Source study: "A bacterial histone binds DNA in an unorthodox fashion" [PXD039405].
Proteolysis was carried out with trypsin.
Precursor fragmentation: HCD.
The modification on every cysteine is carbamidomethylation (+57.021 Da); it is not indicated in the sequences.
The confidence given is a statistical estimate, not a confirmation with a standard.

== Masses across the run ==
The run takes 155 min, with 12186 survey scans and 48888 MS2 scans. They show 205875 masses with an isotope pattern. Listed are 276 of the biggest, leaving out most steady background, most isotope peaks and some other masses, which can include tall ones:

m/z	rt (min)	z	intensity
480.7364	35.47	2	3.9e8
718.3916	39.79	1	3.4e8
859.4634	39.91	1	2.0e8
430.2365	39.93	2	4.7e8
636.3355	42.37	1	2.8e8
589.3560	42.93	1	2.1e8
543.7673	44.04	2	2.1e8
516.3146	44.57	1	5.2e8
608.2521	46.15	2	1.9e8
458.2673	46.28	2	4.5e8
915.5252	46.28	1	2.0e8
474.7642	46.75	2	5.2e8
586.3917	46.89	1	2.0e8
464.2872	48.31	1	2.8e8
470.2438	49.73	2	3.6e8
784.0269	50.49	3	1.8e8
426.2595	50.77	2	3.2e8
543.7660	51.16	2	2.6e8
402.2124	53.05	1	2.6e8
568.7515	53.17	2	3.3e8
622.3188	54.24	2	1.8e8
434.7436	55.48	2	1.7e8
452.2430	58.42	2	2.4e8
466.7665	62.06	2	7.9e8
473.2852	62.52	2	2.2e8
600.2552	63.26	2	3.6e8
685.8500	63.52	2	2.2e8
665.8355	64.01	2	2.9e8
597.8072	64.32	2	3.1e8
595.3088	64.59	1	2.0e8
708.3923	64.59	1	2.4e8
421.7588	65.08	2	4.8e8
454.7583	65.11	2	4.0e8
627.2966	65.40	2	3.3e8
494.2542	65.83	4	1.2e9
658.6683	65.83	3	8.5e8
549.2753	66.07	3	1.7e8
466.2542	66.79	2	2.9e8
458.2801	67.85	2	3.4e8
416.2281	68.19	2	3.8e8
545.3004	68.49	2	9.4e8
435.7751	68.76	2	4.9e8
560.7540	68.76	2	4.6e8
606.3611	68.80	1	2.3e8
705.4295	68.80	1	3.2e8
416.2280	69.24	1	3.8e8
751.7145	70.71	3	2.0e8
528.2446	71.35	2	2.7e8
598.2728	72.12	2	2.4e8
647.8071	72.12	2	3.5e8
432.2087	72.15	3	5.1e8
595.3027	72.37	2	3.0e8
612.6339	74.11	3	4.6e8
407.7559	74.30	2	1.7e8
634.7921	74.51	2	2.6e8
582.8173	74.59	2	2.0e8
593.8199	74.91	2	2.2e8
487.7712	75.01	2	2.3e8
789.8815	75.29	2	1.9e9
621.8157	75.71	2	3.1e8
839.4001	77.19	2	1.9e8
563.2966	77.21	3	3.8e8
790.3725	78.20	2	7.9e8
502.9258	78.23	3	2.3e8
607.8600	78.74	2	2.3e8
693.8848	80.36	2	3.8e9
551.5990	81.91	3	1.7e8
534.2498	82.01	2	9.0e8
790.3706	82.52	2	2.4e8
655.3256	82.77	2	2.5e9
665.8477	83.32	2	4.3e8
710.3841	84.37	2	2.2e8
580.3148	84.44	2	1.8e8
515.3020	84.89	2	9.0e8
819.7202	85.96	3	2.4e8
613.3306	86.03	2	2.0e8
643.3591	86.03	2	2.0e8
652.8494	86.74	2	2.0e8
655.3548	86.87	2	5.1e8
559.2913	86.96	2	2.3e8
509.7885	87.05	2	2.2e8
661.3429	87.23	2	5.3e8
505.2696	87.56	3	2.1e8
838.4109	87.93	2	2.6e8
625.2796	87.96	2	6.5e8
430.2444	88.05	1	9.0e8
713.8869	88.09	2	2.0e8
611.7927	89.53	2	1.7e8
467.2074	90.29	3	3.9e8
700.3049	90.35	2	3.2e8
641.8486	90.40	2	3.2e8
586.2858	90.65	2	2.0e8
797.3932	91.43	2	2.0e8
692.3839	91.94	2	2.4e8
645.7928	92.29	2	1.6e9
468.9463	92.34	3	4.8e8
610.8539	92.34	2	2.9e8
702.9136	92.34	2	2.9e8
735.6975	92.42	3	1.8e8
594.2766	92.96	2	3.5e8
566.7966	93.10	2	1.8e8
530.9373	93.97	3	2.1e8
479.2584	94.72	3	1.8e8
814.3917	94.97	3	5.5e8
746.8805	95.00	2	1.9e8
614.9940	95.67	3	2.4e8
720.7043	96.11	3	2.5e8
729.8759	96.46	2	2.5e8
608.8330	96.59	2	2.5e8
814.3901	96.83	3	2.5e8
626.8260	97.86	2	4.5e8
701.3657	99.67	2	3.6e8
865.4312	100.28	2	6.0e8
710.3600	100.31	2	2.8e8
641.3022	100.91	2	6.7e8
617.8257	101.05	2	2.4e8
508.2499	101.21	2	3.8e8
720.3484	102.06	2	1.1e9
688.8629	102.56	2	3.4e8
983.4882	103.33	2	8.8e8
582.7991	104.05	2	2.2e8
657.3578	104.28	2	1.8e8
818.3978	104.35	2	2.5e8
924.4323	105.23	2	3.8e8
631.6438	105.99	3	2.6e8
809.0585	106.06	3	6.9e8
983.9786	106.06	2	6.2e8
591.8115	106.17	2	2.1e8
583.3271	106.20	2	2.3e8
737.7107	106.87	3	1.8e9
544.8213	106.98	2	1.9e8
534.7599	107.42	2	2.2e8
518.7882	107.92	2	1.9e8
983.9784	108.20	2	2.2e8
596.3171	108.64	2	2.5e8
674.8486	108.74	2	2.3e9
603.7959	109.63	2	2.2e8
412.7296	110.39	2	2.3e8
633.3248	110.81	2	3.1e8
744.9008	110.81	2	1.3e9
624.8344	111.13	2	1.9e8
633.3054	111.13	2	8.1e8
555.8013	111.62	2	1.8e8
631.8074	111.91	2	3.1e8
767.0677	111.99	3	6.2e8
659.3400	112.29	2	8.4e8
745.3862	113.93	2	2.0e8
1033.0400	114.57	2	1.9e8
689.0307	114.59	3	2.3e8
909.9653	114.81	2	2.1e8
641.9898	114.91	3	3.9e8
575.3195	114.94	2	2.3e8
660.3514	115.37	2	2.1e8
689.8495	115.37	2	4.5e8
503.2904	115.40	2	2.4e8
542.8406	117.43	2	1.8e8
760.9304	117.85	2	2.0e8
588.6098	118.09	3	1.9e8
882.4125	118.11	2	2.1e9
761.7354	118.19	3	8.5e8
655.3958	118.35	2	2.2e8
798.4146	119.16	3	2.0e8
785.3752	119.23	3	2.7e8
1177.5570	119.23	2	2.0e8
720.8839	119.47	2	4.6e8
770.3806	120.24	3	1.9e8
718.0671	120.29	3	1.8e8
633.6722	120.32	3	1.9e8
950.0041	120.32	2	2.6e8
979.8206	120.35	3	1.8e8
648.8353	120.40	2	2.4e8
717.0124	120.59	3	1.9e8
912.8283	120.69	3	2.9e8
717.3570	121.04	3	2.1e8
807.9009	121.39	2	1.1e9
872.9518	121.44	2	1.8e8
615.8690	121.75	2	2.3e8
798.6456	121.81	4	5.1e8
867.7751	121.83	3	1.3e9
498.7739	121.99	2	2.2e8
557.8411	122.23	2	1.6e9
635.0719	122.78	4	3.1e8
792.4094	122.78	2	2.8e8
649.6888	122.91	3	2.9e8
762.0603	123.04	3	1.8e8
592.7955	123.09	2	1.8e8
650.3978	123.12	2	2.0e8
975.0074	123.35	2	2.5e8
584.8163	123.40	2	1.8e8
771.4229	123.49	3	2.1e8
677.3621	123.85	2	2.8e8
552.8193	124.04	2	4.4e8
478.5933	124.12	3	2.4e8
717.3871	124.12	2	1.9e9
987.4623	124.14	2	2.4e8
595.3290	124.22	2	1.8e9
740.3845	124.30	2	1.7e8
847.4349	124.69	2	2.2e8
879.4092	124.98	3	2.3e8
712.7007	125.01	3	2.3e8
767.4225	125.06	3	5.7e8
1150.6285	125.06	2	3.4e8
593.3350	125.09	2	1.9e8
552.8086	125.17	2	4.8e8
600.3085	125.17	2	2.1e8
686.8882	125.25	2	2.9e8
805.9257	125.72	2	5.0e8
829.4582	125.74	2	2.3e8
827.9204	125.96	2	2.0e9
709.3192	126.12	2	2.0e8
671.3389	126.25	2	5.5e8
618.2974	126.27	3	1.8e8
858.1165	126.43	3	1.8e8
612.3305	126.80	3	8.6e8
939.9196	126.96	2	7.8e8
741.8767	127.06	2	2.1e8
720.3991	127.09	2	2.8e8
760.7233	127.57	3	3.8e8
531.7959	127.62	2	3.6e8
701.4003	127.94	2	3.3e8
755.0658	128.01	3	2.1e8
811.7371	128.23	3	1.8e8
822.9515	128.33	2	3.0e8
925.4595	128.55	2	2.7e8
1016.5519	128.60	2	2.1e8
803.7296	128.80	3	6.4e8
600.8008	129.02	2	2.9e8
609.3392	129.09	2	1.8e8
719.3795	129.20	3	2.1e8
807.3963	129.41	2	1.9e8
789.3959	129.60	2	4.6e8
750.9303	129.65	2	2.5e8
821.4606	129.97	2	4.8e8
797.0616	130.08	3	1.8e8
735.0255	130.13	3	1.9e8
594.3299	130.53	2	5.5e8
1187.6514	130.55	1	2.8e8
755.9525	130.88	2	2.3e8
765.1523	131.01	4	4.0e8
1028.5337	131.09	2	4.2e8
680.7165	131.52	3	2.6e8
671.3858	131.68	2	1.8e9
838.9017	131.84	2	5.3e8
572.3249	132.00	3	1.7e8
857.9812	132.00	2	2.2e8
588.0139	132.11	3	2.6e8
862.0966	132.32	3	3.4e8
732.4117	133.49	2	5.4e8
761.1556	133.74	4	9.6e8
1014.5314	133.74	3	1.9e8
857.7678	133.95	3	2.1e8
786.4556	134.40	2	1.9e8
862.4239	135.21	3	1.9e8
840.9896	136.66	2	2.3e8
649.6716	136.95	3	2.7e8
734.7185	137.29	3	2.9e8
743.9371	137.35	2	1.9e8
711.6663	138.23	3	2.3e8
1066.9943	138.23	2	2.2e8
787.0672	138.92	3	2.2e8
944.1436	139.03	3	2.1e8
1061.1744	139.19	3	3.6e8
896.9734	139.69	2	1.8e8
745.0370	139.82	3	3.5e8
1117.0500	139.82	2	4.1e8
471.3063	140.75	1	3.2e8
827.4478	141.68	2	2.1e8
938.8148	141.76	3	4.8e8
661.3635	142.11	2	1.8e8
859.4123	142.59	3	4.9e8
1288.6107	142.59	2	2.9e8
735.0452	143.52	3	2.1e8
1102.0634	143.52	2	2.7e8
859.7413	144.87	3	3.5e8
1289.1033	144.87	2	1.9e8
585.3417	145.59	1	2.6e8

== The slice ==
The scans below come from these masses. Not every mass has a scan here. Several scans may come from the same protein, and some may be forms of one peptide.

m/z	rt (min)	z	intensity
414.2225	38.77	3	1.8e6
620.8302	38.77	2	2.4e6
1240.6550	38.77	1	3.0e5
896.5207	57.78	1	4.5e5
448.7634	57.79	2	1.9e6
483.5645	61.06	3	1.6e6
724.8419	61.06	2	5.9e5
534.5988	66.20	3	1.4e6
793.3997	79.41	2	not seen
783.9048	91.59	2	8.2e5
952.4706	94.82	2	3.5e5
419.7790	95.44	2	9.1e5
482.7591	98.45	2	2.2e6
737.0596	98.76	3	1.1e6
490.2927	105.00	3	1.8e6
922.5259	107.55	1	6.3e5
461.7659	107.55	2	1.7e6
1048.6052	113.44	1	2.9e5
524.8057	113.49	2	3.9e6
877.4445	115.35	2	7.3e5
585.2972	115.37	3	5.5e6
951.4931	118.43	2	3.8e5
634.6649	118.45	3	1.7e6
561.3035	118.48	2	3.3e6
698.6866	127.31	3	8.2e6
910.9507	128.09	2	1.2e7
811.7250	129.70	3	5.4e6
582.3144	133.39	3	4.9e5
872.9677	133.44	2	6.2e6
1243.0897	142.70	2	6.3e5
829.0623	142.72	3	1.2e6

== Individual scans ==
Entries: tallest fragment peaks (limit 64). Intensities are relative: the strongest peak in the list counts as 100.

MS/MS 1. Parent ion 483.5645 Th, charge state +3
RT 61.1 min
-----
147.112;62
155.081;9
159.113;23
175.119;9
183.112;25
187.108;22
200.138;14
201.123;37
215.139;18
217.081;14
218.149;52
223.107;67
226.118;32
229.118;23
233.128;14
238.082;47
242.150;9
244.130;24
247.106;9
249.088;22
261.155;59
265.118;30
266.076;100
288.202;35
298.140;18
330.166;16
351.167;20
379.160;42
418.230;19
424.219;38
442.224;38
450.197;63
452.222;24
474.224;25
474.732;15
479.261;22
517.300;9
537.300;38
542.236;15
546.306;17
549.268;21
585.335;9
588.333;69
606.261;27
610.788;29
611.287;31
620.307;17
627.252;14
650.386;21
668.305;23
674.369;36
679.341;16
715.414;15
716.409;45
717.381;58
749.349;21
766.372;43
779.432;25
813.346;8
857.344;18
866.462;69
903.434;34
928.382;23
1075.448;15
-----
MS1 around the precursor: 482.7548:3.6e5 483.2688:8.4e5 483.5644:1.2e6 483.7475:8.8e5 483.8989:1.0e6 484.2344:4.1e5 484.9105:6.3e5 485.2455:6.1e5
Hits:
1. IDGPYHSAEAFNK (prob. 0.99)
Protein: Putative dehydrogenase (Bd3161, Q6MIJ5)
Interpreted peaks: 147.112 (y1) | 261.155 (y2) | 479.261 (y4) | 679.341 (y6) | 766.372 (y7) | 903.434 (y8) | 452.222 (y8++) | 610.788 (y11++) | 668.305 (y12++) | 229.118 (b2) | 244.130 (y2-NH3) | 749.349 (y7-NH3) | 201.123 (a2) | 611.287 (y11++ 13C)
Probable second peptide in the scan: VSEILYNK, charge 2, m/z 483.27; its peaks: 187.108 (b2) | 424.219 (y3) | 537.300 (y4) | 650.386 (y5) | 779.432 (y6) | 866.462 (y7)

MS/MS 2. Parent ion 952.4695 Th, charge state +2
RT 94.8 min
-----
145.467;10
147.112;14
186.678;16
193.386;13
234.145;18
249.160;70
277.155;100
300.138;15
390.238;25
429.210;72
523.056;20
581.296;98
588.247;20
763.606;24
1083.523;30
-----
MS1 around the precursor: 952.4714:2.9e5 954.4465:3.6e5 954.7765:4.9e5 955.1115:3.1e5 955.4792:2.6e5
Hits:
1. YLIVESDVNTTSPSYSK as its M+1 isotope (prob. 0.90)
Protein: Predicted exporter of the RND superfamily (Bd1992, Q6MLL5)
Interpreted peaks: 147.112 (y1) | 234.145 (y2) | 581.296 (y5) | 1083.523 (y10) | 277.155 (b2) | 390.238 (b3) | 249.160 (a2)

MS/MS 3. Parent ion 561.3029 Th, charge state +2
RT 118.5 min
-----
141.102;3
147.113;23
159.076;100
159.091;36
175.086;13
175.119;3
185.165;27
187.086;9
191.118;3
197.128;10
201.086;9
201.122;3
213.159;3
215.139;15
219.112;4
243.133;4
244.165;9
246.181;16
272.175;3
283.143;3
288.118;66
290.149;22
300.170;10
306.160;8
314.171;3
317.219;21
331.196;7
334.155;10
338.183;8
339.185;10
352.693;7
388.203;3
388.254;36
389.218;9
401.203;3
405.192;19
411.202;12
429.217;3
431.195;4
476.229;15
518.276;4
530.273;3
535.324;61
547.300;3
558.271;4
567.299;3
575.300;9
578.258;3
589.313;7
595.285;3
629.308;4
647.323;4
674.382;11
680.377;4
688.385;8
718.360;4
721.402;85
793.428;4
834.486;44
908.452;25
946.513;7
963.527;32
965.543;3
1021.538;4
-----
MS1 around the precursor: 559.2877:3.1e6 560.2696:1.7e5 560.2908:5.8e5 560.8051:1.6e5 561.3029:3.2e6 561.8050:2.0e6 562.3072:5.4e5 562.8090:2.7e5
Hits:
1. SAELWFAAVK (prob. 0.99)
Protein: Putative amidase (Bd2708, Q6MJR1)
Interpreted peaks: 147.113 (y1) | 246.181 (y2) | 317.219 (y3) | 388.254 (y4) | 535.324 (y5) | 721.402 (y6) | 834.486 (y7) | 963.527 (y8) | 159.076 (b2) | 288.118 (b3) | 401.203 (b4) | 352.693 (y6-NH3++) | 191.118 (int. FA-CO) | 201.086 (int. AE) | 215.139 (int. EL-CO) | 219.112 (int. FA) | 243.133 (int. EL) | 272.175 (int. LW-CO) | 290.149 (int. FAA) | 300.170 (int. LW) | 306.160 (int. WF-CO) | 314.171 (int. AEL) | 334.155 (int. WF) | 389.218 (int. FAAV) | 405.192 (int. WFA) | 476.229 (int. WFAA) | 518.276 (int. LWFA) | 159.091 (imm(W))

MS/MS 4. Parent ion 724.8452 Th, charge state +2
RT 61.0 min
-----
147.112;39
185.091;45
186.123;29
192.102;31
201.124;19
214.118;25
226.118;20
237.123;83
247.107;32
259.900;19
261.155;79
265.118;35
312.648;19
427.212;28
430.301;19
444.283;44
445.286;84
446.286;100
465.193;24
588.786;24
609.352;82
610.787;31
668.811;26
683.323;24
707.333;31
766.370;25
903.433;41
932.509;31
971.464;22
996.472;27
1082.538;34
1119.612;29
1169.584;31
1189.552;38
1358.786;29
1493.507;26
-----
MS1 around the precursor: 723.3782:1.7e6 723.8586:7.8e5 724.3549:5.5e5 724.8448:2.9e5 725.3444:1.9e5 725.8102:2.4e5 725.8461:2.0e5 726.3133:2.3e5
Same neutral mass as scan 1, in a different charge state and at about the same time. The peaks in common include that scan's y1, y2, y7, y8 and y11++.
Hits:
1. IDGPYHSAEAFNK (prob. 0.90)
Protein: Putative dehydrogenase (Bd3161, Q6MIJ5)
Interpreted peaks: 147.112 (y1) | 261.155 (y2) | 766.370 (y7) | 903.433 (y8) | 610.787 (y11++) | 683.323 (b6) | 201.124 (a2)

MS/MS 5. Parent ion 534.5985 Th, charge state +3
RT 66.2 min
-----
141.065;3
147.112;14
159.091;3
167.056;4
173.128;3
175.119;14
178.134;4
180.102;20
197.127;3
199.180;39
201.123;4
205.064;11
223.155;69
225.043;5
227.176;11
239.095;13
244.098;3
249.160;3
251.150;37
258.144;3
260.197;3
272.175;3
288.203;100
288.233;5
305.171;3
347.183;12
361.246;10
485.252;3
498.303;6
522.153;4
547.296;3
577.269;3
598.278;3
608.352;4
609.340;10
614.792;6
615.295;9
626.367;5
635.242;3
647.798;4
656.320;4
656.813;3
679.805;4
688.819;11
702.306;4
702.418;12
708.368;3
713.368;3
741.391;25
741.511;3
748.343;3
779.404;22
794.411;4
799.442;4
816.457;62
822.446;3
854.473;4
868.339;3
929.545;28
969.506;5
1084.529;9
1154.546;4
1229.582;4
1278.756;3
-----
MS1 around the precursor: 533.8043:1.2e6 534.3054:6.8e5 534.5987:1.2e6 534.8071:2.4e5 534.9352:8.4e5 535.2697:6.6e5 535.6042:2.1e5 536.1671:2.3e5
Hits:
1. ILM[+15.9949]GSDDIDQHTLK (prob. 0.99)
Protein: Putative amidase (Bd2708, Q6MJR1)
Interpreted peaks: 147.112 (y1) | 260.197 (y2) | 361.246 (y3) | 498.303 (y4) | 626.367 (y5) | 741.391 (y6) | 854.473 (y7) | 969.506 (y8) | 485.252 (y8++) | 1084.529 (y9) | 614.792 (y11++) | 227.176 (b2) | 608.352 (y5-H2O) | 609.340 (y5-NH3) | 305.171 (y5-NH3++) | 1154.546 (y10-NH3) | 577.269 (y10-H2O++) | 679.805 (y12-NH3++) | 199.180 (a2)

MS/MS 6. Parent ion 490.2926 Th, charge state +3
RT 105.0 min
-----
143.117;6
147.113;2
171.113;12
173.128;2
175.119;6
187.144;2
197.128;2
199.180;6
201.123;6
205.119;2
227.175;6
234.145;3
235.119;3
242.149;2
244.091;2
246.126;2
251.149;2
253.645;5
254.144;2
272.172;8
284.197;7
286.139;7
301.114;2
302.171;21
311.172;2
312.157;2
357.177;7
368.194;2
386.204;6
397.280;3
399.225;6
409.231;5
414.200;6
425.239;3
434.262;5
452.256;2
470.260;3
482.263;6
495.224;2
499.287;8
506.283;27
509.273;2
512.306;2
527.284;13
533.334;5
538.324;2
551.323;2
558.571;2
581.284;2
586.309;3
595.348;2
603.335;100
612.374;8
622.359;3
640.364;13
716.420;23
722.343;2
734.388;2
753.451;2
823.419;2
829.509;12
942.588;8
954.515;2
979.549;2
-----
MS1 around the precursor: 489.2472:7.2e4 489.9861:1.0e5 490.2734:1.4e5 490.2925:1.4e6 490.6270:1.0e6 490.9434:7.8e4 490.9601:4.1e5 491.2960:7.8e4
Hits:
1. LGADGILILPPHPR (prob. 0.99)
Protein: Putative amidase (Bd2708, Q6MJR1)
Interpreted peaks: 175.119 (y1) | 272.172 (y2) | 409.231 (y3) | 205.119 (y3++) | 506.283 (y4) | 253.645 (y4++) | 603.335 (y5) | 302.171 (y5++) | 716.420 (y6) | 829.509 (y7) | 942.588 (y8) | 171.113 (b2) | 242.149 (b3) | 357.177 (b4) | 414.200 (b5) | 527.284 (b6) | 640.364 (b7) | 753.451 (b8) | 586.309 (y5-NH3) | 509.273 (b6-H2O) | 622.359 (b7-H2O) | 143.117 (a2) | 386.204 (a5) | 499.287 (a6) | 612.374 (a7) | 199.180 (int. IL-CO) | 227.175 (int. IL) | 235.119 (int. PH) | 244.091 (int. GAD) | 284.197 (int. GIL) | 286.139 (int. DGI) | 301.114 (int. GADG) | 397.280 (int. GILI) | 399.225 (int. DGIL)

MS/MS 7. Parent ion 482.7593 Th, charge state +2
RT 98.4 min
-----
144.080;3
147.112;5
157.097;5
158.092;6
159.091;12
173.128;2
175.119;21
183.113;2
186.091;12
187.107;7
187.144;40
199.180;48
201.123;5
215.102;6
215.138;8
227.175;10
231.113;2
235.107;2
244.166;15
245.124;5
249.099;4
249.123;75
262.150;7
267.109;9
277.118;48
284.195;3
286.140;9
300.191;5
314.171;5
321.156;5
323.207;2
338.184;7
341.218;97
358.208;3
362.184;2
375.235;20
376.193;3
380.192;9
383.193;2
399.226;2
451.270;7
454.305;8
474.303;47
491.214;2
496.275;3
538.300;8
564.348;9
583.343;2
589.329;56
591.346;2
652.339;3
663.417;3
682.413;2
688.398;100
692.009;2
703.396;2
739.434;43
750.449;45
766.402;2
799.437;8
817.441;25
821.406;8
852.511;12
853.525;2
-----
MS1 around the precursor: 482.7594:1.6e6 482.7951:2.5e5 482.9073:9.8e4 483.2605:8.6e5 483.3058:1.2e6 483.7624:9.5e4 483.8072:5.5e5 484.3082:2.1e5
Hits:
1. FEVDVLSR (prob. 0.99)
Protein: Putative dehydrogenase (Bd3161, Q6MIJ5)
Interpreted peaks: 175.119 (y1) | 262.150 (y2) | 375.235 (y3) | 474.303 (y4) | 589.329 (y5) | 688.398 (y6) | 817.441 (y7) | 277.118 (b2) | 491.214 (b4) | 158.092 (y1-NH3) | 245.124 (y2-NH3) | 358.208 (y3-NH3) | 799.437 (y7-H2O) | 249.123 (a2) | 173.128 (int. LS-CO) | 183.113 (int. LS-H2O) | 187.107 (int. VD-CO) | 201.123 (int. LS) | 215.102 (int. VD) | 300.191 (int. VLS) | 314.171 (int. VDV)
Probable second peptide in the scan: LLGVEIPPK, charge 2, m/z 483.31; its peaks: 147.112 (y1) | 227.175 (b2) | 244.166 (y2) | 284.195 (b3) | 341.218 (y3) | 454.305 (y4) | 583.343 (y5) | 682.413 (y6) | 739.434 (y7)

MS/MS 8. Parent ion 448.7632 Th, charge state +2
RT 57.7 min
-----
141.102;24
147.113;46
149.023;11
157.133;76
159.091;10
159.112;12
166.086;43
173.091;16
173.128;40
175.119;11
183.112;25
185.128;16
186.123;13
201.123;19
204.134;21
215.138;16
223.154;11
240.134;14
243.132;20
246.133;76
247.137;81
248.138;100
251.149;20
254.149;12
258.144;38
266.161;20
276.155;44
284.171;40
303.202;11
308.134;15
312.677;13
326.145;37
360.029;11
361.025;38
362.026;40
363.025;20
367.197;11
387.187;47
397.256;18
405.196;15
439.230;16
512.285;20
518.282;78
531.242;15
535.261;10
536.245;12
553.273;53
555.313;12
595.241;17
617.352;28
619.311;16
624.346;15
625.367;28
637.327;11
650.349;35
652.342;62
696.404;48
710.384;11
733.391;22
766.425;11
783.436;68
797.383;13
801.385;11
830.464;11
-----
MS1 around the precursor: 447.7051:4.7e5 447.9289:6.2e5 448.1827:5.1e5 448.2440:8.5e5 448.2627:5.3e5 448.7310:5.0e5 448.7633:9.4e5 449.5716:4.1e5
Hits:
1. LSALDLHK (prob. 0.99)
Protein: Putative amidase (Bd2708, Q6MJR1)
Interpreted peaks: 147.113 (y1) | 284.171 (y2) | 397.256 (y3) | 512.285 (y4) | 625.367 (y5) | 696.404 (y6) | 783.436 (y7) | 201.123 (b2) | 266.161 (y2-H2O) | 183.112 (b2-H2O) | 254.149 (b3-H2O) | 173.128 (a2) | 387.187 (int. SALD)

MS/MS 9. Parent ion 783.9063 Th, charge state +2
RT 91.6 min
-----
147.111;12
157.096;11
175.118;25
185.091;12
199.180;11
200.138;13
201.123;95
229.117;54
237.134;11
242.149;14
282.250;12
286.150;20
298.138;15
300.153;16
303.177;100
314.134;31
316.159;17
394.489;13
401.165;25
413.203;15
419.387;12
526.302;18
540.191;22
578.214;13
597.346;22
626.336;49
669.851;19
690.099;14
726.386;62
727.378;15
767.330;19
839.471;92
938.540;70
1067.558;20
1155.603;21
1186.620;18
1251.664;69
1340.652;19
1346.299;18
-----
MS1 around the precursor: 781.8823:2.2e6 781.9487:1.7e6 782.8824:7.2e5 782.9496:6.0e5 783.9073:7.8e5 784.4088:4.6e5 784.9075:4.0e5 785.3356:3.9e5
Hits:
1. EVSPSEVLEAHITR (prob. 0.99)
Protein: Putative amidase (Bd2708, Q6MJR1)
Interpreted peaks: 175.118 (y1) | 526.302 (y4) | 597.346 (y5) | 726.386 (y6) | 839.471 (y7) | 938.540 (y8) | 1251.664 (y11) | 626.336 (y11++) | 669.851 (y12++) | 229.117 (b2) | 413.203 (b4) | 298.138 (b3-H2O) | 201.123 (a2) | 157.096 (int. SP-CO) | 185.091 (int. SP) | 314.134 (int. PSE) | 401.165 (int. SPSE)

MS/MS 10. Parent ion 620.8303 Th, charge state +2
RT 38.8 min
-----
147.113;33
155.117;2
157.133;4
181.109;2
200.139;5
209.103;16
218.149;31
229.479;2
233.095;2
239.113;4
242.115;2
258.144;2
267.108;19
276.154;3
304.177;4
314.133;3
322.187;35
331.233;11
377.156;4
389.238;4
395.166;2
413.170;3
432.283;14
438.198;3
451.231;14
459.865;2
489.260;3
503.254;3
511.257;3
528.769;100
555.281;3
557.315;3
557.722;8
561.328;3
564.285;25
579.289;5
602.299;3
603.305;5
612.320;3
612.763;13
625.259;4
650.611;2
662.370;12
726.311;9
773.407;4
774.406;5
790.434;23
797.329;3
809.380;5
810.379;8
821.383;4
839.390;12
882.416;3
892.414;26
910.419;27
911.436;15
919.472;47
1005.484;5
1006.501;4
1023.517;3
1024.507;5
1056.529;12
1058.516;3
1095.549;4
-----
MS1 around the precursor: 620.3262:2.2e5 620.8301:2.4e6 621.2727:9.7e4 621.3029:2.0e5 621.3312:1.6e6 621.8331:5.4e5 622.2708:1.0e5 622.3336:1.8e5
Hits:
1. LAHEQTETLAK (prob. 0.99)
Protein: Putative amidase (Bd2708, Q6MJR1)
Interpreted peaks: 147.113 (y1) | 218.149 (y2) | 331.233 (y3) | 432.283 (y4) | 561.328 (y5) | 662.370 (y6) | 790.434 (y7) | 919.472 (y8) | 1056.529 (y9) | 528.769 (y9++) | 564.285 (y10++) | 322.187 (b3) | 451.231 (b4) | 579.289 (b5) | 809.380 (b7) | 910.419 (b8) | 1023.517 (b9) | 200.139 (y2-H2O) | 773.407 (y7-NH3) | 555.281 (y10-H2O++) | 304.177 (b3-H2O) | 892.414 (b8-H2O) | 1005.484 (b9-H2O) | 503.254 (b9-H2O++) | 157.133 (a2) | 612.320 (precursor-NH3++) | 181.109 (int. AH-CO) | 209.103 (int. AH) | 239.113 (int. HE-CO) | 267.108 (int. HE) | 377.156 (int. HEQ-H2O) | 395.166 (int. HEQ)

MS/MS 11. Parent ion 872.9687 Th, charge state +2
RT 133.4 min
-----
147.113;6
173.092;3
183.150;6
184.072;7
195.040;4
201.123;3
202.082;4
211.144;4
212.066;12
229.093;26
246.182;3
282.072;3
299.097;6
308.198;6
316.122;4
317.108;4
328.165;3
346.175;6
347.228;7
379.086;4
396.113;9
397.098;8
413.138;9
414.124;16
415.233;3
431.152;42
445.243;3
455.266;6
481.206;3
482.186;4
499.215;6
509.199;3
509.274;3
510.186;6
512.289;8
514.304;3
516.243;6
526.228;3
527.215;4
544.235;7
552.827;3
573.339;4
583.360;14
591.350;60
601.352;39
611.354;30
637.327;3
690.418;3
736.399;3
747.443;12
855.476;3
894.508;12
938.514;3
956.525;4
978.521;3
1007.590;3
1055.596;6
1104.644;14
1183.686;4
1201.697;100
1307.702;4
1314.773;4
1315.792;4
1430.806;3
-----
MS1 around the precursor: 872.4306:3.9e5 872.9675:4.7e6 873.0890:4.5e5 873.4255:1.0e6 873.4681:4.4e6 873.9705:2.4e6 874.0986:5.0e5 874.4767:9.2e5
Hits:
1. NNSDLPPLFGVPFTVK (prob. 0.99)
Protein: Putative amidase (Bd2708, Q6MJR1)
Interpreted peaks: 147.113 (y1) | 246.182 (y2) | 347.228 (y3) | 591.350 (y5) | 690.418 (y6) | 747.443 (y7) | 894.508 (y8) | 1007.590 (y9) | 1104.644 (y10) | 552.827 (y10++) | 1201.697 (y11) | 601.352 (y11++) | 1314.773 (y12) | 229.093 (b2) | 316.122 (b3) | 431.152 (b4) | 544.235 (b5) | 573.339 (y5-H2O) | 1183.686 (y11-H2O) | 212.066 (b2-NH3) | 299.097 (b3-NH3) | 413.138 (b4-H2O) | 414.124 (b4-NH3) | 526.228 (b5-H2O) | 527.215 (b5-NH3) | 516.243 (a5) | 183.150 (int. LP-CO) | 184.072 (int. NS-H2O) | 201.123 (int. TV) | 202.082 (int. NS) | 211.144 (int. LP) | 308.198 (int. LPP) | 317.108 (int. NSD) | 328.165 (int. PFT-H2O) | 346.175 (int. PFT) | 415.233 (int. PLFG) | 445.243 (int. VPFT) | 455.266 (int. PPLF) | 512.289 (int. PPLFG) | 514.304 (int. PLFGV) | 611.354 (int. PPLFGV)

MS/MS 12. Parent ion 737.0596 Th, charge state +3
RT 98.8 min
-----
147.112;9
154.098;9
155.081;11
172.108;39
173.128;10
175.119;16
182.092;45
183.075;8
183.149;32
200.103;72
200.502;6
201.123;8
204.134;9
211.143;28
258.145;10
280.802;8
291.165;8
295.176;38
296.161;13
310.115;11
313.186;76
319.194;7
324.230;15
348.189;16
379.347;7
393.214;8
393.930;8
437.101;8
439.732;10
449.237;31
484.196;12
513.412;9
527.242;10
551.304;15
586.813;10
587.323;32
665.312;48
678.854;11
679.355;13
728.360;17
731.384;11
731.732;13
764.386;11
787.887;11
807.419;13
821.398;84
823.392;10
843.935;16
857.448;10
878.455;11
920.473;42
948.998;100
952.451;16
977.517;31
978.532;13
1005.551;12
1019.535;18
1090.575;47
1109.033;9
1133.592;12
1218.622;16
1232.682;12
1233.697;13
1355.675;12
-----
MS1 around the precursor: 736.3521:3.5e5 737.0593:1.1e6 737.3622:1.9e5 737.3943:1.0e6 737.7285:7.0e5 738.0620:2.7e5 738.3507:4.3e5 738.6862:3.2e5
Hits:
1. QAIPLIMSHQAVVGVSETGSGK (prob. 0.99)
Protein: RNA helicase (Bd1370, Q6MN90)
Interpreted peaks: 147.112 (y1) | 204.134 (y2) | 291.165 (y3) | 348.189 (y4) | 449.237 (y5) | 665.312 (y7) | 764.386 (y8) | 821.398 (y9) | 920.473 (y10) | 1019.535 (y11) | 1090.575 (y12) | 1218.622 (y13) | 1355.675 (y14) | 843.935 (y17++) | 948.998 (y19++) | 1005.551 (y20++) | 200.103 (b2) | 313.186 (b3) | 182.092 (b2-H2O) | 183.075 (b2-NH3) | 295.176 (b3-H2O) | 296.161 (b3-NH3) | 393.214 (b4-NH3) | 551.304 (b10-H2O++) | 586.813 (b11-H2O++) | 172.108 (a2) | 731.384 (precursor-NH3+++) | 183.149 (int. IP-CO) | 211.143 (int. IP) | 324.230 (int. IPL) | 484.196 (int. MSHQ) | 679.355 (int. PLIMSH)

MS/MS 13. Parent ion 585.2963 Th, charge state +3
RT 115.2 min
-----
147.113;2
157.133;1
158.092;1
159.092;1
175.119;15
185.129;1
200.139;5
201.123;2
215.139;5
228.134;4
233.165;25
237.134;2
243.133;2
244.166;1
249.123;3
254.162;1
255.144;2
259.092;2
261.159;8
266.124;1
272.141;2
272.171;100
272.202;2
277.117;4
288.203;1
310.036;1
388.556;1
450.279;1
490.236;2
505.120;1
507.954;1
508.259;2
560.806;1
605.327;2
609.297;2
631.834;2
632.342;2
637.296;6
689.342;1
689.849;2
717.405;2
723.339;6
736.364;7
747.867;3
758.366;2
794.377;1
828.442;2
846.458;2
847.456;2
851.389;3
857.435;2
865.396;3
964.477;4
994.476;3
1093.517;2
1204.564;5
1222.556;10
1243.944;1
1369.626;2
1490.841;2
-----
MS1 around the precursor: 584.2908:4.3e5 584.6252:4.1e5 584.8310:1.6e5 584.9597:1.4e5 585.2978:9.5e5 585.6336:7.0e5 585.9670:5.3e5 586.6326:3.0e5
Hits:
1. LFEELGAHVEELDPR (prob. 0.99)
Protein: Putative amidase (Bd2708, Q6MJR1)
Interpreted peaks: 175.119 (y1) | 272.171 (y2) | 758.366 (y6) | 857.435 (y7) | 261.159 (b2) | 689.342 (b6) | 158.092 (y1-NH3) | 254.162 (y2-H2O) | 255.144 (y2-NH3) | 233.165 (a2) | 215.139 (int. EL-CO) | 237.134 (int. HV) | 243.133 (int. EL) | 249.123 (int. FE-CO) | 259.092 (int. EE) | 266.124 (int. GAH) | 277.117 (int. FE)

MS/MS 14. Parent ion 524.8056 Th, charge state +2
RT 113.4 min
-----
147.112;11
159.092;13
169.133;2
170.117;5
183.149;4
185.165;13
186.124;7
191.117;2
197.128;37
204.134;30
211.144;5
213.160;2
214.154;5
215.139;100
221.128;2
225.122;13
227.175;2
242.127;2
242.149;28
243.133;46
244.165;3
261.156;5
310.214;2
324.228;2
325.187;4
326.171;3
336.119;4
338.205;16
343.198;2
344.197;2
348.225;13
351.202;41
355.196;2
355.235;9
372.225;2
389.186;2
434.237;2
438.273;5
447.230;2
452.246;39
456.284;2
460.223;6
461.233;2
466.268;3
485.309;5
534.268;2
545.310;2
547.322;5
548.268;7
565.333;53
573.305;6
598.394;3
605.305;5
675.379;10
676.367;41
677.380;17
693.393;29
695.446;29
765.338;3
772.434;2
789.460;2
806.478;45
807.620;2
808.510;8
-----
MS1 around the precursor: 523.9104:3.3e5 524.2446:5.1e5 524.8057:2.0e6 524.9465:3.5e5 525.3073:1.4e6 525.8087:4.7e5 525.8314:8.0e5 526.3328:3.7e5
Hits:
1. EILQLTFGK (prob. 0.99)
Protein: Putative amidase (Bd2708, Q6MJR1)
Interpreted peaks: 147.112 (y1) | 204.134 (y2) | 351.202 (y3) | 452.246 (y4) | 565.333 (y5) | 693.393 (y6) | 806.478 (y7) | 243.133 (b2) | 186.124 (y2-H2O) | 434.237 (y4-H2O) | 547.322 (y5-H2O) | 675.379 (y6-H2O) | 676.367 (y6-NH3) | 225.122 (b2-H2O) | 338.205 (b3-H2O) | 466.268 (b4-H2O) | 215.139 (a2) | 214.154 (int. LQ-CO) | 227.175 (int. IL) | 242.149 (int. LQ) | 325.187 (int. QLT-H2O) | 343.198 (int. QLT) | 355.235 (int. ILQ) | 456.284 (int. LQLT)
Probable second peptide in the scan: LVYGDAWCASWNK, charge 3, m/z 523.91; its peaks: 213.160 (b2) | 261.156 (y2) | 534.268 (y4) | 548.268 (b5) | 605.305 (y5) | 765.338 (y6)

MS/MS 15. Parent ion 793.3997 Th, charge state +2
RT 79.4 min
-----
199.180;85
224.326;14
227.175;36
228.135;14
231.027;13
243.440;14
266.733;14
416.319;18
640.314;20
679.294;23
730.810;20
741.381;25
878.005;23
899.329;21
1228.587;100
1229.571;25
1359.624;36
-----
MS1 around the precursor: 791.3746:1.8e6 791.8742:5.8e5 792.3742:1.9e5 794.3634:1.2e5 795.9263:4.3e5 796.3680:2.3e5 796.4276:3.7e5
Hits:
1. ILMGSDDIDQHTLK (prob. 0.60)
Protein: Putative amidase (Bd2708, Q6MJR1), if the peptide is right
Interpreted peaks: 741.381 (y6) | 1228.587 (y11) | 1359.624 (y12) | 227.175 (b2) | 199.180 (a2)

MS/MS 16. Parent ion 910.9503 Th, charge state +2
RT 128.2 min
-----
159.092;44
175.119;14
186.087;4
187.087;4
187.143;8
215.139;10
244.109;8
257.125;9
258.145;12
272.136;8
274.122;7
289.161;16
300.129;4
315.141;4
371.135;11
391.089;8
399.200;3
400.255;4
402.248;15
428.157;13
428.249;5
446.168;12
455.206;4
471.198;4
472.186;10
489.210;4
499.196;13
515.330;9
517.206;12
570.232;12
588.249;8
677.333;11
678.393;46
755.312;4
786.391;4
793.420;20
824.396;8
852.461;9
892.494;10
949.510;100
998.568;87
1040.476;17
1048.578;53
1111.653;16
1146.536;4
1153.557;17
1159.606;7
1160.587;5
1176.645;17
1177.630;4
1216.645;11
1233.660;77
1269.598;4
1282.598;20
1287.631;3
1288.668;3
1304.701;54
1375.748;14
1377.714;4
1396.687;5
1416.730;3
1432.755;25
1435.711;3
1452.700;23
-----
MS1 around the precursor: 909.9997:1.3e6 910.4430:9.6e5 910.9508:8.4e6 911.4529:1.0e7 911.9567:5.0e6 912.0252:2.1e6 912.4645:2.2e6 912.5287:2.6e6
Hits:
1. DSWGAAGQVGVDYLINR (prob. 0.99)
Protein: Outer membrane protein W (ompW, P0A915, Escherichia coli)
Interpreted peaks: 175.119 (y1) | 289.161 (y2) | 402.248 (y3) | 515.330 (y4) | 678.393 (y5) | 793.420 (y6) | 892.494 (y7) | 949.510 (y8) | 1048.578 (y9) | 1176.645 (y10) | 1233.660 (y11) | 1304.701 (y12) | 1375.748 (y13) | 1432.755 (y14) | 446.168 (b4) | 517.206 (b5) | 588.249 (b6) | 272.136 (y2-NH3) | 1159.606 (y10-NH3) | 1216.645 (y11-NH3) | 371.135 (b3-H2O) | 428.157 (b4-H2O) | 499.196 (b5-H2O) | 570.232 (b6-H2O) | 755.312 (b8-H2O) | 489.210 (a5) | 186.087 (int. GQ) | 244.109 (int. WG) | 257.125 (int. AGQ) | 159.092 (imm(W))

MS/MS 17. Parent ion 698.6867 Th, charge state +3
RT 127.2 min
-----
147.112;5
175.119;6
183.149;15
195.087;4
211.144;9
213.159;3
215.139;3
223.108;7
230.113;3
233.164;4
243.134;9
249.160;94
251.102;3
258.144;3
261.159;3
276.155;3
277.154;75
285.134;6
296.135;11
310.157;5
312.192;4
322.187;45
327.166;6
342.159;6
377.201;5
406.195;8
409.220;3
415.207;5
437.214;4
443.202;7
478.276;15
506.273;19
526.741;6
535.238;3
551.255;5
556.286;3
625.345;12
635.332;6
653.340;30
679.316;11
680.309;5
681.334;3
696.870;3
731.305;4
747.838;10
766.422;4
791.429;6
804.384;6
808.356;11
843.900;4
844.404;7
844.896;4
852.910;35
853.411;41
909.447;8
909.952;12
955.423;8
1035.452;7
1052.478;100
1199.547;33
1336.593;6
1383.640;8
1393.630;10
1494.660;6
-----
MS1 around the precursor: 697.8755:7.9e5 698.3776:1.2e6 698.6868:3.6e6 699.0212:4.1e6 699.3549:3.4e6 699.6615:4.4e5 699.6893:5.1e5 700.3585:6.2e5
Hits:
1. YLLPLTGHFPFEQNDFR (prob. 0.99)
Protein: Putative amidase (Bd2708, Q6MJR1)
Interpreted peaks: 175.119 (y1) | 322.187 (y2) | 437.214 (y3) | 551.255 (y4) | 679.316 (y5) | 808.356 (y6) | 955.423 (y7) | 1052.478 (y8) | 526.741 (y8++) | 1199.547 (y9) | 1336.593 (y10) | 1393.630 (y11) | 1494.660 (y12) | 747.838 (y12++) | 804.384 (y13++) | 852.910 (y14++) | 909.447 (y15++) | 277.154 (b2) | 1035.452 (y8-NH3) | 843.900 (y14-H2O++) | 844.404 (y14-NH3++) | 249.160 (a2) | 183.149 (int. LP-CO) | 195.087 (int. GH) | 211.144 (int. LP) | 215.139 (int. LT) | 285.134 (int. HF) | 296.135 (int. TGH) | 312.192 (int. PLT) | 342.159 (int. GHF) | 409.220 (int. LTGH) | 443.202 (int. TGHF) | 506.273 (int. PLTGH) | 653.340 (int. PLTGHF) | 853.411 (y14++ 13C) | 909.952 (y15++ 13C)

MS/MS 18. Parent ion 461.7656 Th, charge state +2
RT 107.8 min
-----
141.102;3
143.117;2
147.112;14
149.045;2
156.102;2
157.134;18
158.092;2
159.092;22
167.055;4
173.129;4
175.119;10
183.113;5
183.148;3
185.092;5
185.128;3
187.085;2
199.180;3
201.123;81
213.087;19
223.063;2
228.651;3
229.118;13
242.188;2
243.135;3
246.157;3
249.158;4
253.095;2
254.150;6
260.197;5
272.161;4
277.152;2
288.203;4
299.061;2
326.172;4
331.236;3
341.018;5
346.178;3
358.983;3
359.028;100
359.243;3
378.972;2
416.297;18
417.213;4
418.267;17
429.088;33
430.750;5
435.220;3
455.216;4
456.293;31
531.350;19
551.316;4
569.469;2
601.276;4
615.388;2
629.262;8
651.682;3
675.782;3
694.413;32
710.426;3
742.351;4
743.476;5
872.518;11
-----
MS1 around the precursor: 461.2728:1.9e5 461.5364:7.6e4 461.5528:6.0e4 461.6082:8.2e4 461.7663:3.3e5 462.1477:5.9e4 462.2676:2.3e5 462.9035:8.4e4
Hits:
1. DLYLSALK (prob. 0.99)
Protein: Putative dehydrogenase (Bd3161, Q6MIJ5)
Interpreted peaks: 147.112 (y1) | 260.197 (y2) | 331.236 (y3) | 418.267 (y4) | 531.350 (y5) | 694.413 (y6) | 229.118 (b2) | 242.188 (y2-H2O) | 201.123 (a2) | 254.150 (int. LSA-H2O) | 272.161 (int. LSA) | 435.220 (int. YLSA)

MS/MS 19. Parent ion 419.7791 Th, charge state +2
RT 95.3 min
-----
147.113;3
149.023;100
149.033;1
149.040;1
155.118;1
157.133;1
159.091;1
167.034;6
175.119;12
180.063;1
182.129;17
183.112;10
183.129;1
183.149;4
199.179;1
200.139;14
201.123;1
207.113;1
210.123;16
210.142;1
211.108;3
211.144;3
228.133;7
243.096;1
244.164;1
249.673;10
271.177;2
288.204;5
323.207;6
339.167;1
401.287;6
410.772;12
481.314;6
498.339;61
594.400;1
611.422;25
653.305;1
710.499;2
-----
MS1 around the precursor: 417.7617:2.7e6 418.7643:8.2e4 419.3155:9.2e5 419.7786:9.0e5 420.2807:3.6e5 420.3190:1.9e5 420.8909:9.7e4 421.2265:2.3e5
Hits:
1. QVIPLLR (prob. 0.99)
Protein: Putative dehydrogenase (Bd3161, Q6MIJ5)
Interpreted peaks: 175.119 (y1) | 288.204 (y2) | 401.287 (y3) | 498.339 (y4) | 249.673 (y4++) | 611.422 (y5) | 710.499 (y6) | 228.133 (b2) | 271.177 (y2-NH3) | 481.314 (y4-NH3) | 594.400 (y5-NH3) | 210.123 (b2-H2O) | 211.108 (b2-NH3) | 323.207 (b3-H2O) | 200.139 (a2) | 410.772 (precursor-H2O++) | 183.149 (int. IP-CO) | 211.144 (int. IP)

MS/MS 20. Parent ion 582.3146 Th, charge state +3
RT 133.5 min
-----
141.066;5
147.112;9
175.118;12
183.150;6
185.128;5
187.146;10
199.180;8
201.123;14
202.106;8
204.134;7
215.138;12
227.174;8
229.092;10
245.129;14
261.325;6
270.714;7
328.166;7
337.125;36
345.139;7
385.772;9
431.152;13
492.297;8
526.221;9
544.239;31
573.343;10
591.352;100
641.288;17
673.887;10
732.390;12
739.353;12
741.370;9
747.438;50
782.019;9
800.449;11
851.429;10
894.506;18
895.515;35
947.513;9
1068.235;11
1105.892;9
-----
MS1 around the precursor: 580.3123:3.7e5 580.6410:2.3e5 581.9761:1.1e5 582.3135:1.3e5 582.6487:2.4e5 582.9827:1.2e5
The same neutral mass as scan 11, in a different charge state and at about the same time. The peaks in common include that scan's b2, b4, b5, y1, y5, y7 and y8.
Hits:
1. NNSDLPPLFGVPFTVK (prob. 0.99)
Protein: Putative amidase (Bd2708, Q6MJR1)
Interpreted peaks: 147.112 (y1) | 591.352 (y5) | 747.438 (y7) | 894.506 (y8) | 229.092 (b2) | 431.152 (b4) | 544.239 (b5) | 641.288 (b6) | 851.429 (b8) | 573.343 (y5-H2O) | 526.221 (b5-H2O) | 201.123 (int. TV) | 245.129 (int. PF)

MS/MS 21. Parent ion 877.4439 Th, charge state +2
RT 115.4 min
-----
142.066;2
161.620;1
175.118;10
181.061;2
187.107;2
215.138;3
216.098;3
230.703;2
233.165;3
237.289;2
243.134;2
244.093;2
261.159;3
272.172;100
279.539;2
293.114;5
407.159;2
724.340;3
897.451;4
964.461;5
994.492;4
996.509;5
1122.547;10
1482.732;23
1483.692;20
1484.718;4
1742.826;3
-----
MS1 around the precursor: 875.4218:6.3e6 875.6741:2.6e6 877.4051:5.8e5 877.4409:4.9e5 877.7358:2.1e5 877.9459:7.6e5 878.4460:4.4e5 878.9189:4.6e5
The same neutral mass as scan 13, in a different charge state and at about the same time. Recurring here: scan 13's b2, y1 and y2.
Hits:
1. LFEELGAHVEELDPR (prob. 0.99)
Protein: Putative amidase (Bd2708, Q6MJR1)
Interpreted peaks: 175.118 (y1) | 272.172 (y2) | 994.492 (y8) | 1122.547 (y10) | 261.159 (b2) | 897.451 (b8) | 996.509 (b9) | 1482.732 (b13) | 233.165 (a2) | 215.138 (int. EL-CO) | 243.134 (int. EL)

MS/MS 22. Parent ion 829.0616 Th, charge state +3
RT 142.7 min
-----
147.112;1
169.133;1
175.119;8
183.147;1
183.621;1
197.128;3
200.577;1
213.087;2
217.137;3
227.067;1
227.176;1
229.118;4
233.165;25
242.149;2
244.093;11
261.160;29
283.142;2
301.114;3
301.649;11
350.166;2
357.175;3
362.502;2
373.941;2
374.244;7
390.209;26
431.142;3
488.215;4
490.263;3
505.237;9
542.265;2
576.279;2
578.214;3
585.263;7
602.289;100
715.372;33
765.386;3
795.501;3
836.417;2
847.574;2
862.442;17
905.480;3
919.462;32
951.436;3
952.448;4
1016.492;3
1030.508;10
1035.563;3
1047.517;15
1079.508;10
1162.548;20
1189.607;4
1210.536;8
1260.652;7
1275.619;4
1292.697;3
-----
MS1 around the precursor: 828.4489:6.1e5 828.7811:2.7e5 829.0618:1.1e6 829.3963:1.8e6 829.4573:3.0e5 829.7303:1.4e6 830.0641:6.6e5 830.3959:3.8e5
Hits:
1. FLIFDEADQMLDQGFLPDTNR (prob. 0.99)
Protein: RNA helicase (Bd1370, Q6MN90)
Interpreted peaks: 175.119 (y1) | 390.209 (y3) | 505.237 (y4) | 602.289 (y5) | 301.649 (y5++) | 715.372 (y6) | 862.442 (y7) | 919.462 (y8) | 1047.517 (y9) | 1162.548 (y10) | 1275.619 (y11) | 261.160 (b2) | 374.244 (b3) | 765.386 (b6) | 836.417 (b7) | 951.436 (b8) | 1079.508 (b9) | 1210.536 (b10) | 488.215 (y4-NH3) | 585.263 (y5-NH3) | 233.165 (a2) | 213.087 (int. PD) | 227.176 (int. LI) | 229.118 (int. LD) | 244.093 (int. DQ) | 301.114 (int. DQG) | 357.175 (int. LDQ) | 431.142 (int. DEAD) | 952.448 (b8 13C)

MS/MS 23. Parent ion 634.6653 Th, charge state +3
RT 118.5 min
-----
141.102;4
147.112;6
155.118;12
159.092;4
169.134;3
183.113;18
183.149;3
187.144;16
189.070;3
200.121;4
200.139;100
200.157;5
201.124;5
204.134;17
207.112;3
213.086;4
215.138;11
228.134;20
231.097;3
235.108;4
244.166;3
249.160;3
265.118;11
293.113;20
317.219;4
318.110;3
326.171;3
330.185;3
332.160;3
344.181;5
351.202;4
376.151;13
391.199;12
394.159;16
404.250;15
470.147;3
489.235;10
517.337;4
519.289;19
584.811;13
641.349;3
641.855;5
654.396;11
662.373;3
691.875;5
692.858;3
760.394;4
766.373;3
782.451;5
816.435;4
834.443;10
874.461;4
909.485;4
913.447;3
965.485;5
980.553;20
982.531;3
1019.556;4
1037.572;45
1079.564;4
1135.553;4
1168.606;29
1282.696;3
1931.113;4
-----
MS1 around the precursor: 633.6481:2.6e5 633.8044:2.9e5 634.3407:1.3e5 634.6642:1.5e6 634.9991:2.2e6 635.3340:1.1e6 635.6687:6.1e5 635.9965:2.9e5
Hits:
1. NLYETLMGPTQHLSIGK (prob. 0.99)
Protein: Putative amidase (Bd2708, Q6MJR1)
Interpreted peaks: 147.112 (y1) | 204.134 (y2) | 317.219 (y3) | 404.250 (y4) | 517.337 (y5) | 654.396 (y6) | 782.451 (y7) | 980.553 (y9) | 1037.572 (y10) | 519.289 (y10++) | 1168.606 (y11) | 584.811 (y11++) | 641.349 (y12++) | 691.875 (y13++) | 228.134 (b2) | 391.199 (b3) | 1019.556 (y10-H2O) | 200.139 (a2) | 183.113 (int. LS-H2O) | 187.144 (int. TL-CO) | 189.070 (int. MG) | 201.124 (int. LS) | 213.086 (int. ET-H2O) | 215.138 (int. TL) | 231.097 (int. ET) | 265.118 (int. YE-CO) | 293.113 (int. YE) | 326.171 (int. ETL-H2O) | 344.181 (int. ETL) | 376.151 (int. YET-H2O) | 394.159 (int. YET)

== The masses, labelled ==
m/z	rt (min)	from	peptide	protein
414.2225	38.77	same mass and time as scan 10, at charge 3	LAHEQTETLAK	Putative amidase (Q6MJR1)
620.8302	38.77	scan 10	LAHEQTETLAK	Putative amidase (Q6MJR1)
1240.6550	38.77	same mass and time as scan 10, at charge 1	LAHEQTETLAK	Putative amidase (Q6MJR1)
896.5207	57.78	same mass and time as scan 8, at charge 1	LSALDLHK	Putative amidase (Q6MJR1)
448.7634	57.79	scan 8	LSALDLHK	Putative amidase (Q6MJR1)
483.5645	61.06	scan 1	IDGPYHSAEAFNK	Putative dehydrogenase (Q6MIJ5)
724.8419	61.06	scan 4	IDGPYHSAEAFNK	Putative dehydrogenase (Q6MIJ5)
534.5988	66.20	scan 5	ILM[+15.9949]GSDDIDQHTLK	Putative amidase (Q6MJR1)
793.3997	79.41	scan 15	ILMGSDDIDQHTLK (uncertain)	Putative amidase (Q6MJR1), if the peptide is right
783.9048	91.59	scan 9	EVSPSEVLEAHITR	Putative amidase (Q6MJR1)
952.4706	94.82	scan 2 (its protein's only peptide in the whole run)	YLIVESDVNTTSPSYSK as its M+1 isotope	Predicted exporter of the RND superfamily (Q6MLL5) (rests on one peptide)
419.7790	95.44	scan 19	QVIPLLR	Putative dehydrogenase (Q6MIJ5)
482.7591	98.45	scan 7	FEVDVLSR	Putative dehydrogenase (Q6MIJ5)
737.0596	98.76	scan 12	QAIPLIMSHQAVVGVSETGSGK	RNA helicase (Q6MN90)
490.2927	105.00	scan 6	LGADGILILPPHPR	Putative amidase (Q6MJR1)
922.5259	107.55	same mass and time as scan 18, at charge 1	DLYLSALK	Putative dehydrogenase (Q6MIJ5)
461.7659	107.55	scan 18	DLYLSALK	Putative dehydrogenase (Q6MIJ5)
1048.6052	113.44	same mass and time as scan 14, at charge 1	EILQLTFGK	Putative amidase (Q6MJR1)
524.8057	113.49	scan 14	EILQLTFGK	Putative amidase (Q6MJR1)
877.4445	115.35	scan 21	LFEELGAHVEELDPR	Putative amidase (Q6MJR1)
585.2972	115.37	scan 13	LFEELGAHVEELDPR	Putative amidase (Q6MJR1)
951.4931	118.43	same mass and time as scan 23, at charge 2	NLYETLMGPTQHLSIGK	Putative amidase (Q6MJR1)
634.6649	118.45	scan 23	NLYETLMGPTQHLSIGK	Putative amidase (Q6MJR1)
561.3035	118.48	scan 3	SAELWFAAVK	Putative amidase (Q6MJR1)
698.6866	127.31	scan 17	YLLPLTGHFPFEQNDFR	Putative amidase (Q6MJR1)
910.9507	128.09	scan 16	DSWGAAGQVGVDYLINR	ompW
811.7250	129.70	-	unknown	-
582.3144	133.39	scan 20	NNSDLPPLFGVPFTVK	Putative amidase (Q6MJR1)
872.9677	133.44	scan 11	NNSDLPPLFGVPFTVK	Putative amidase (Q6MJR1)
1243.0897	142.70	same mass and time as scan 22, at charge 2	FLIFDEADQMLDQGFLPDTNR	RNA helicase (Q6MN90)
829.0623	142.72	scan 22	FLIFDEADQMLDQGFLPDTNR	RNA helicase (Q6MN90)

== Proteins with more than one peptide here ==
- Scans 1, 4, 7, 18 and 19: 4 peptides of Putative dehydrogenase (Bd3161, Q6MIJ5). These scans cover residues 18-24, 27-34, 177-189 and 253-260 of its 339 residues.
- Scans 3, 5, 6, 8, 9, 10, 11, 13, 14, 17, 20, 21 and 23: 11 peptides of Putative amidase (Bd2708, Q6MJR1). These scans cover residues 7-14, 20-33, 55-81, 198-214, 243-256, 300-314, 319-328, 334-359 and 400-413 of its 489 residues. Scan 15 may belong here too.
- Scans 12 and 22: 2 peptides of RNA helicase (Bd1370, Q6MN90). These scans cover residues 83-104 and 208-228 of its 460 residues.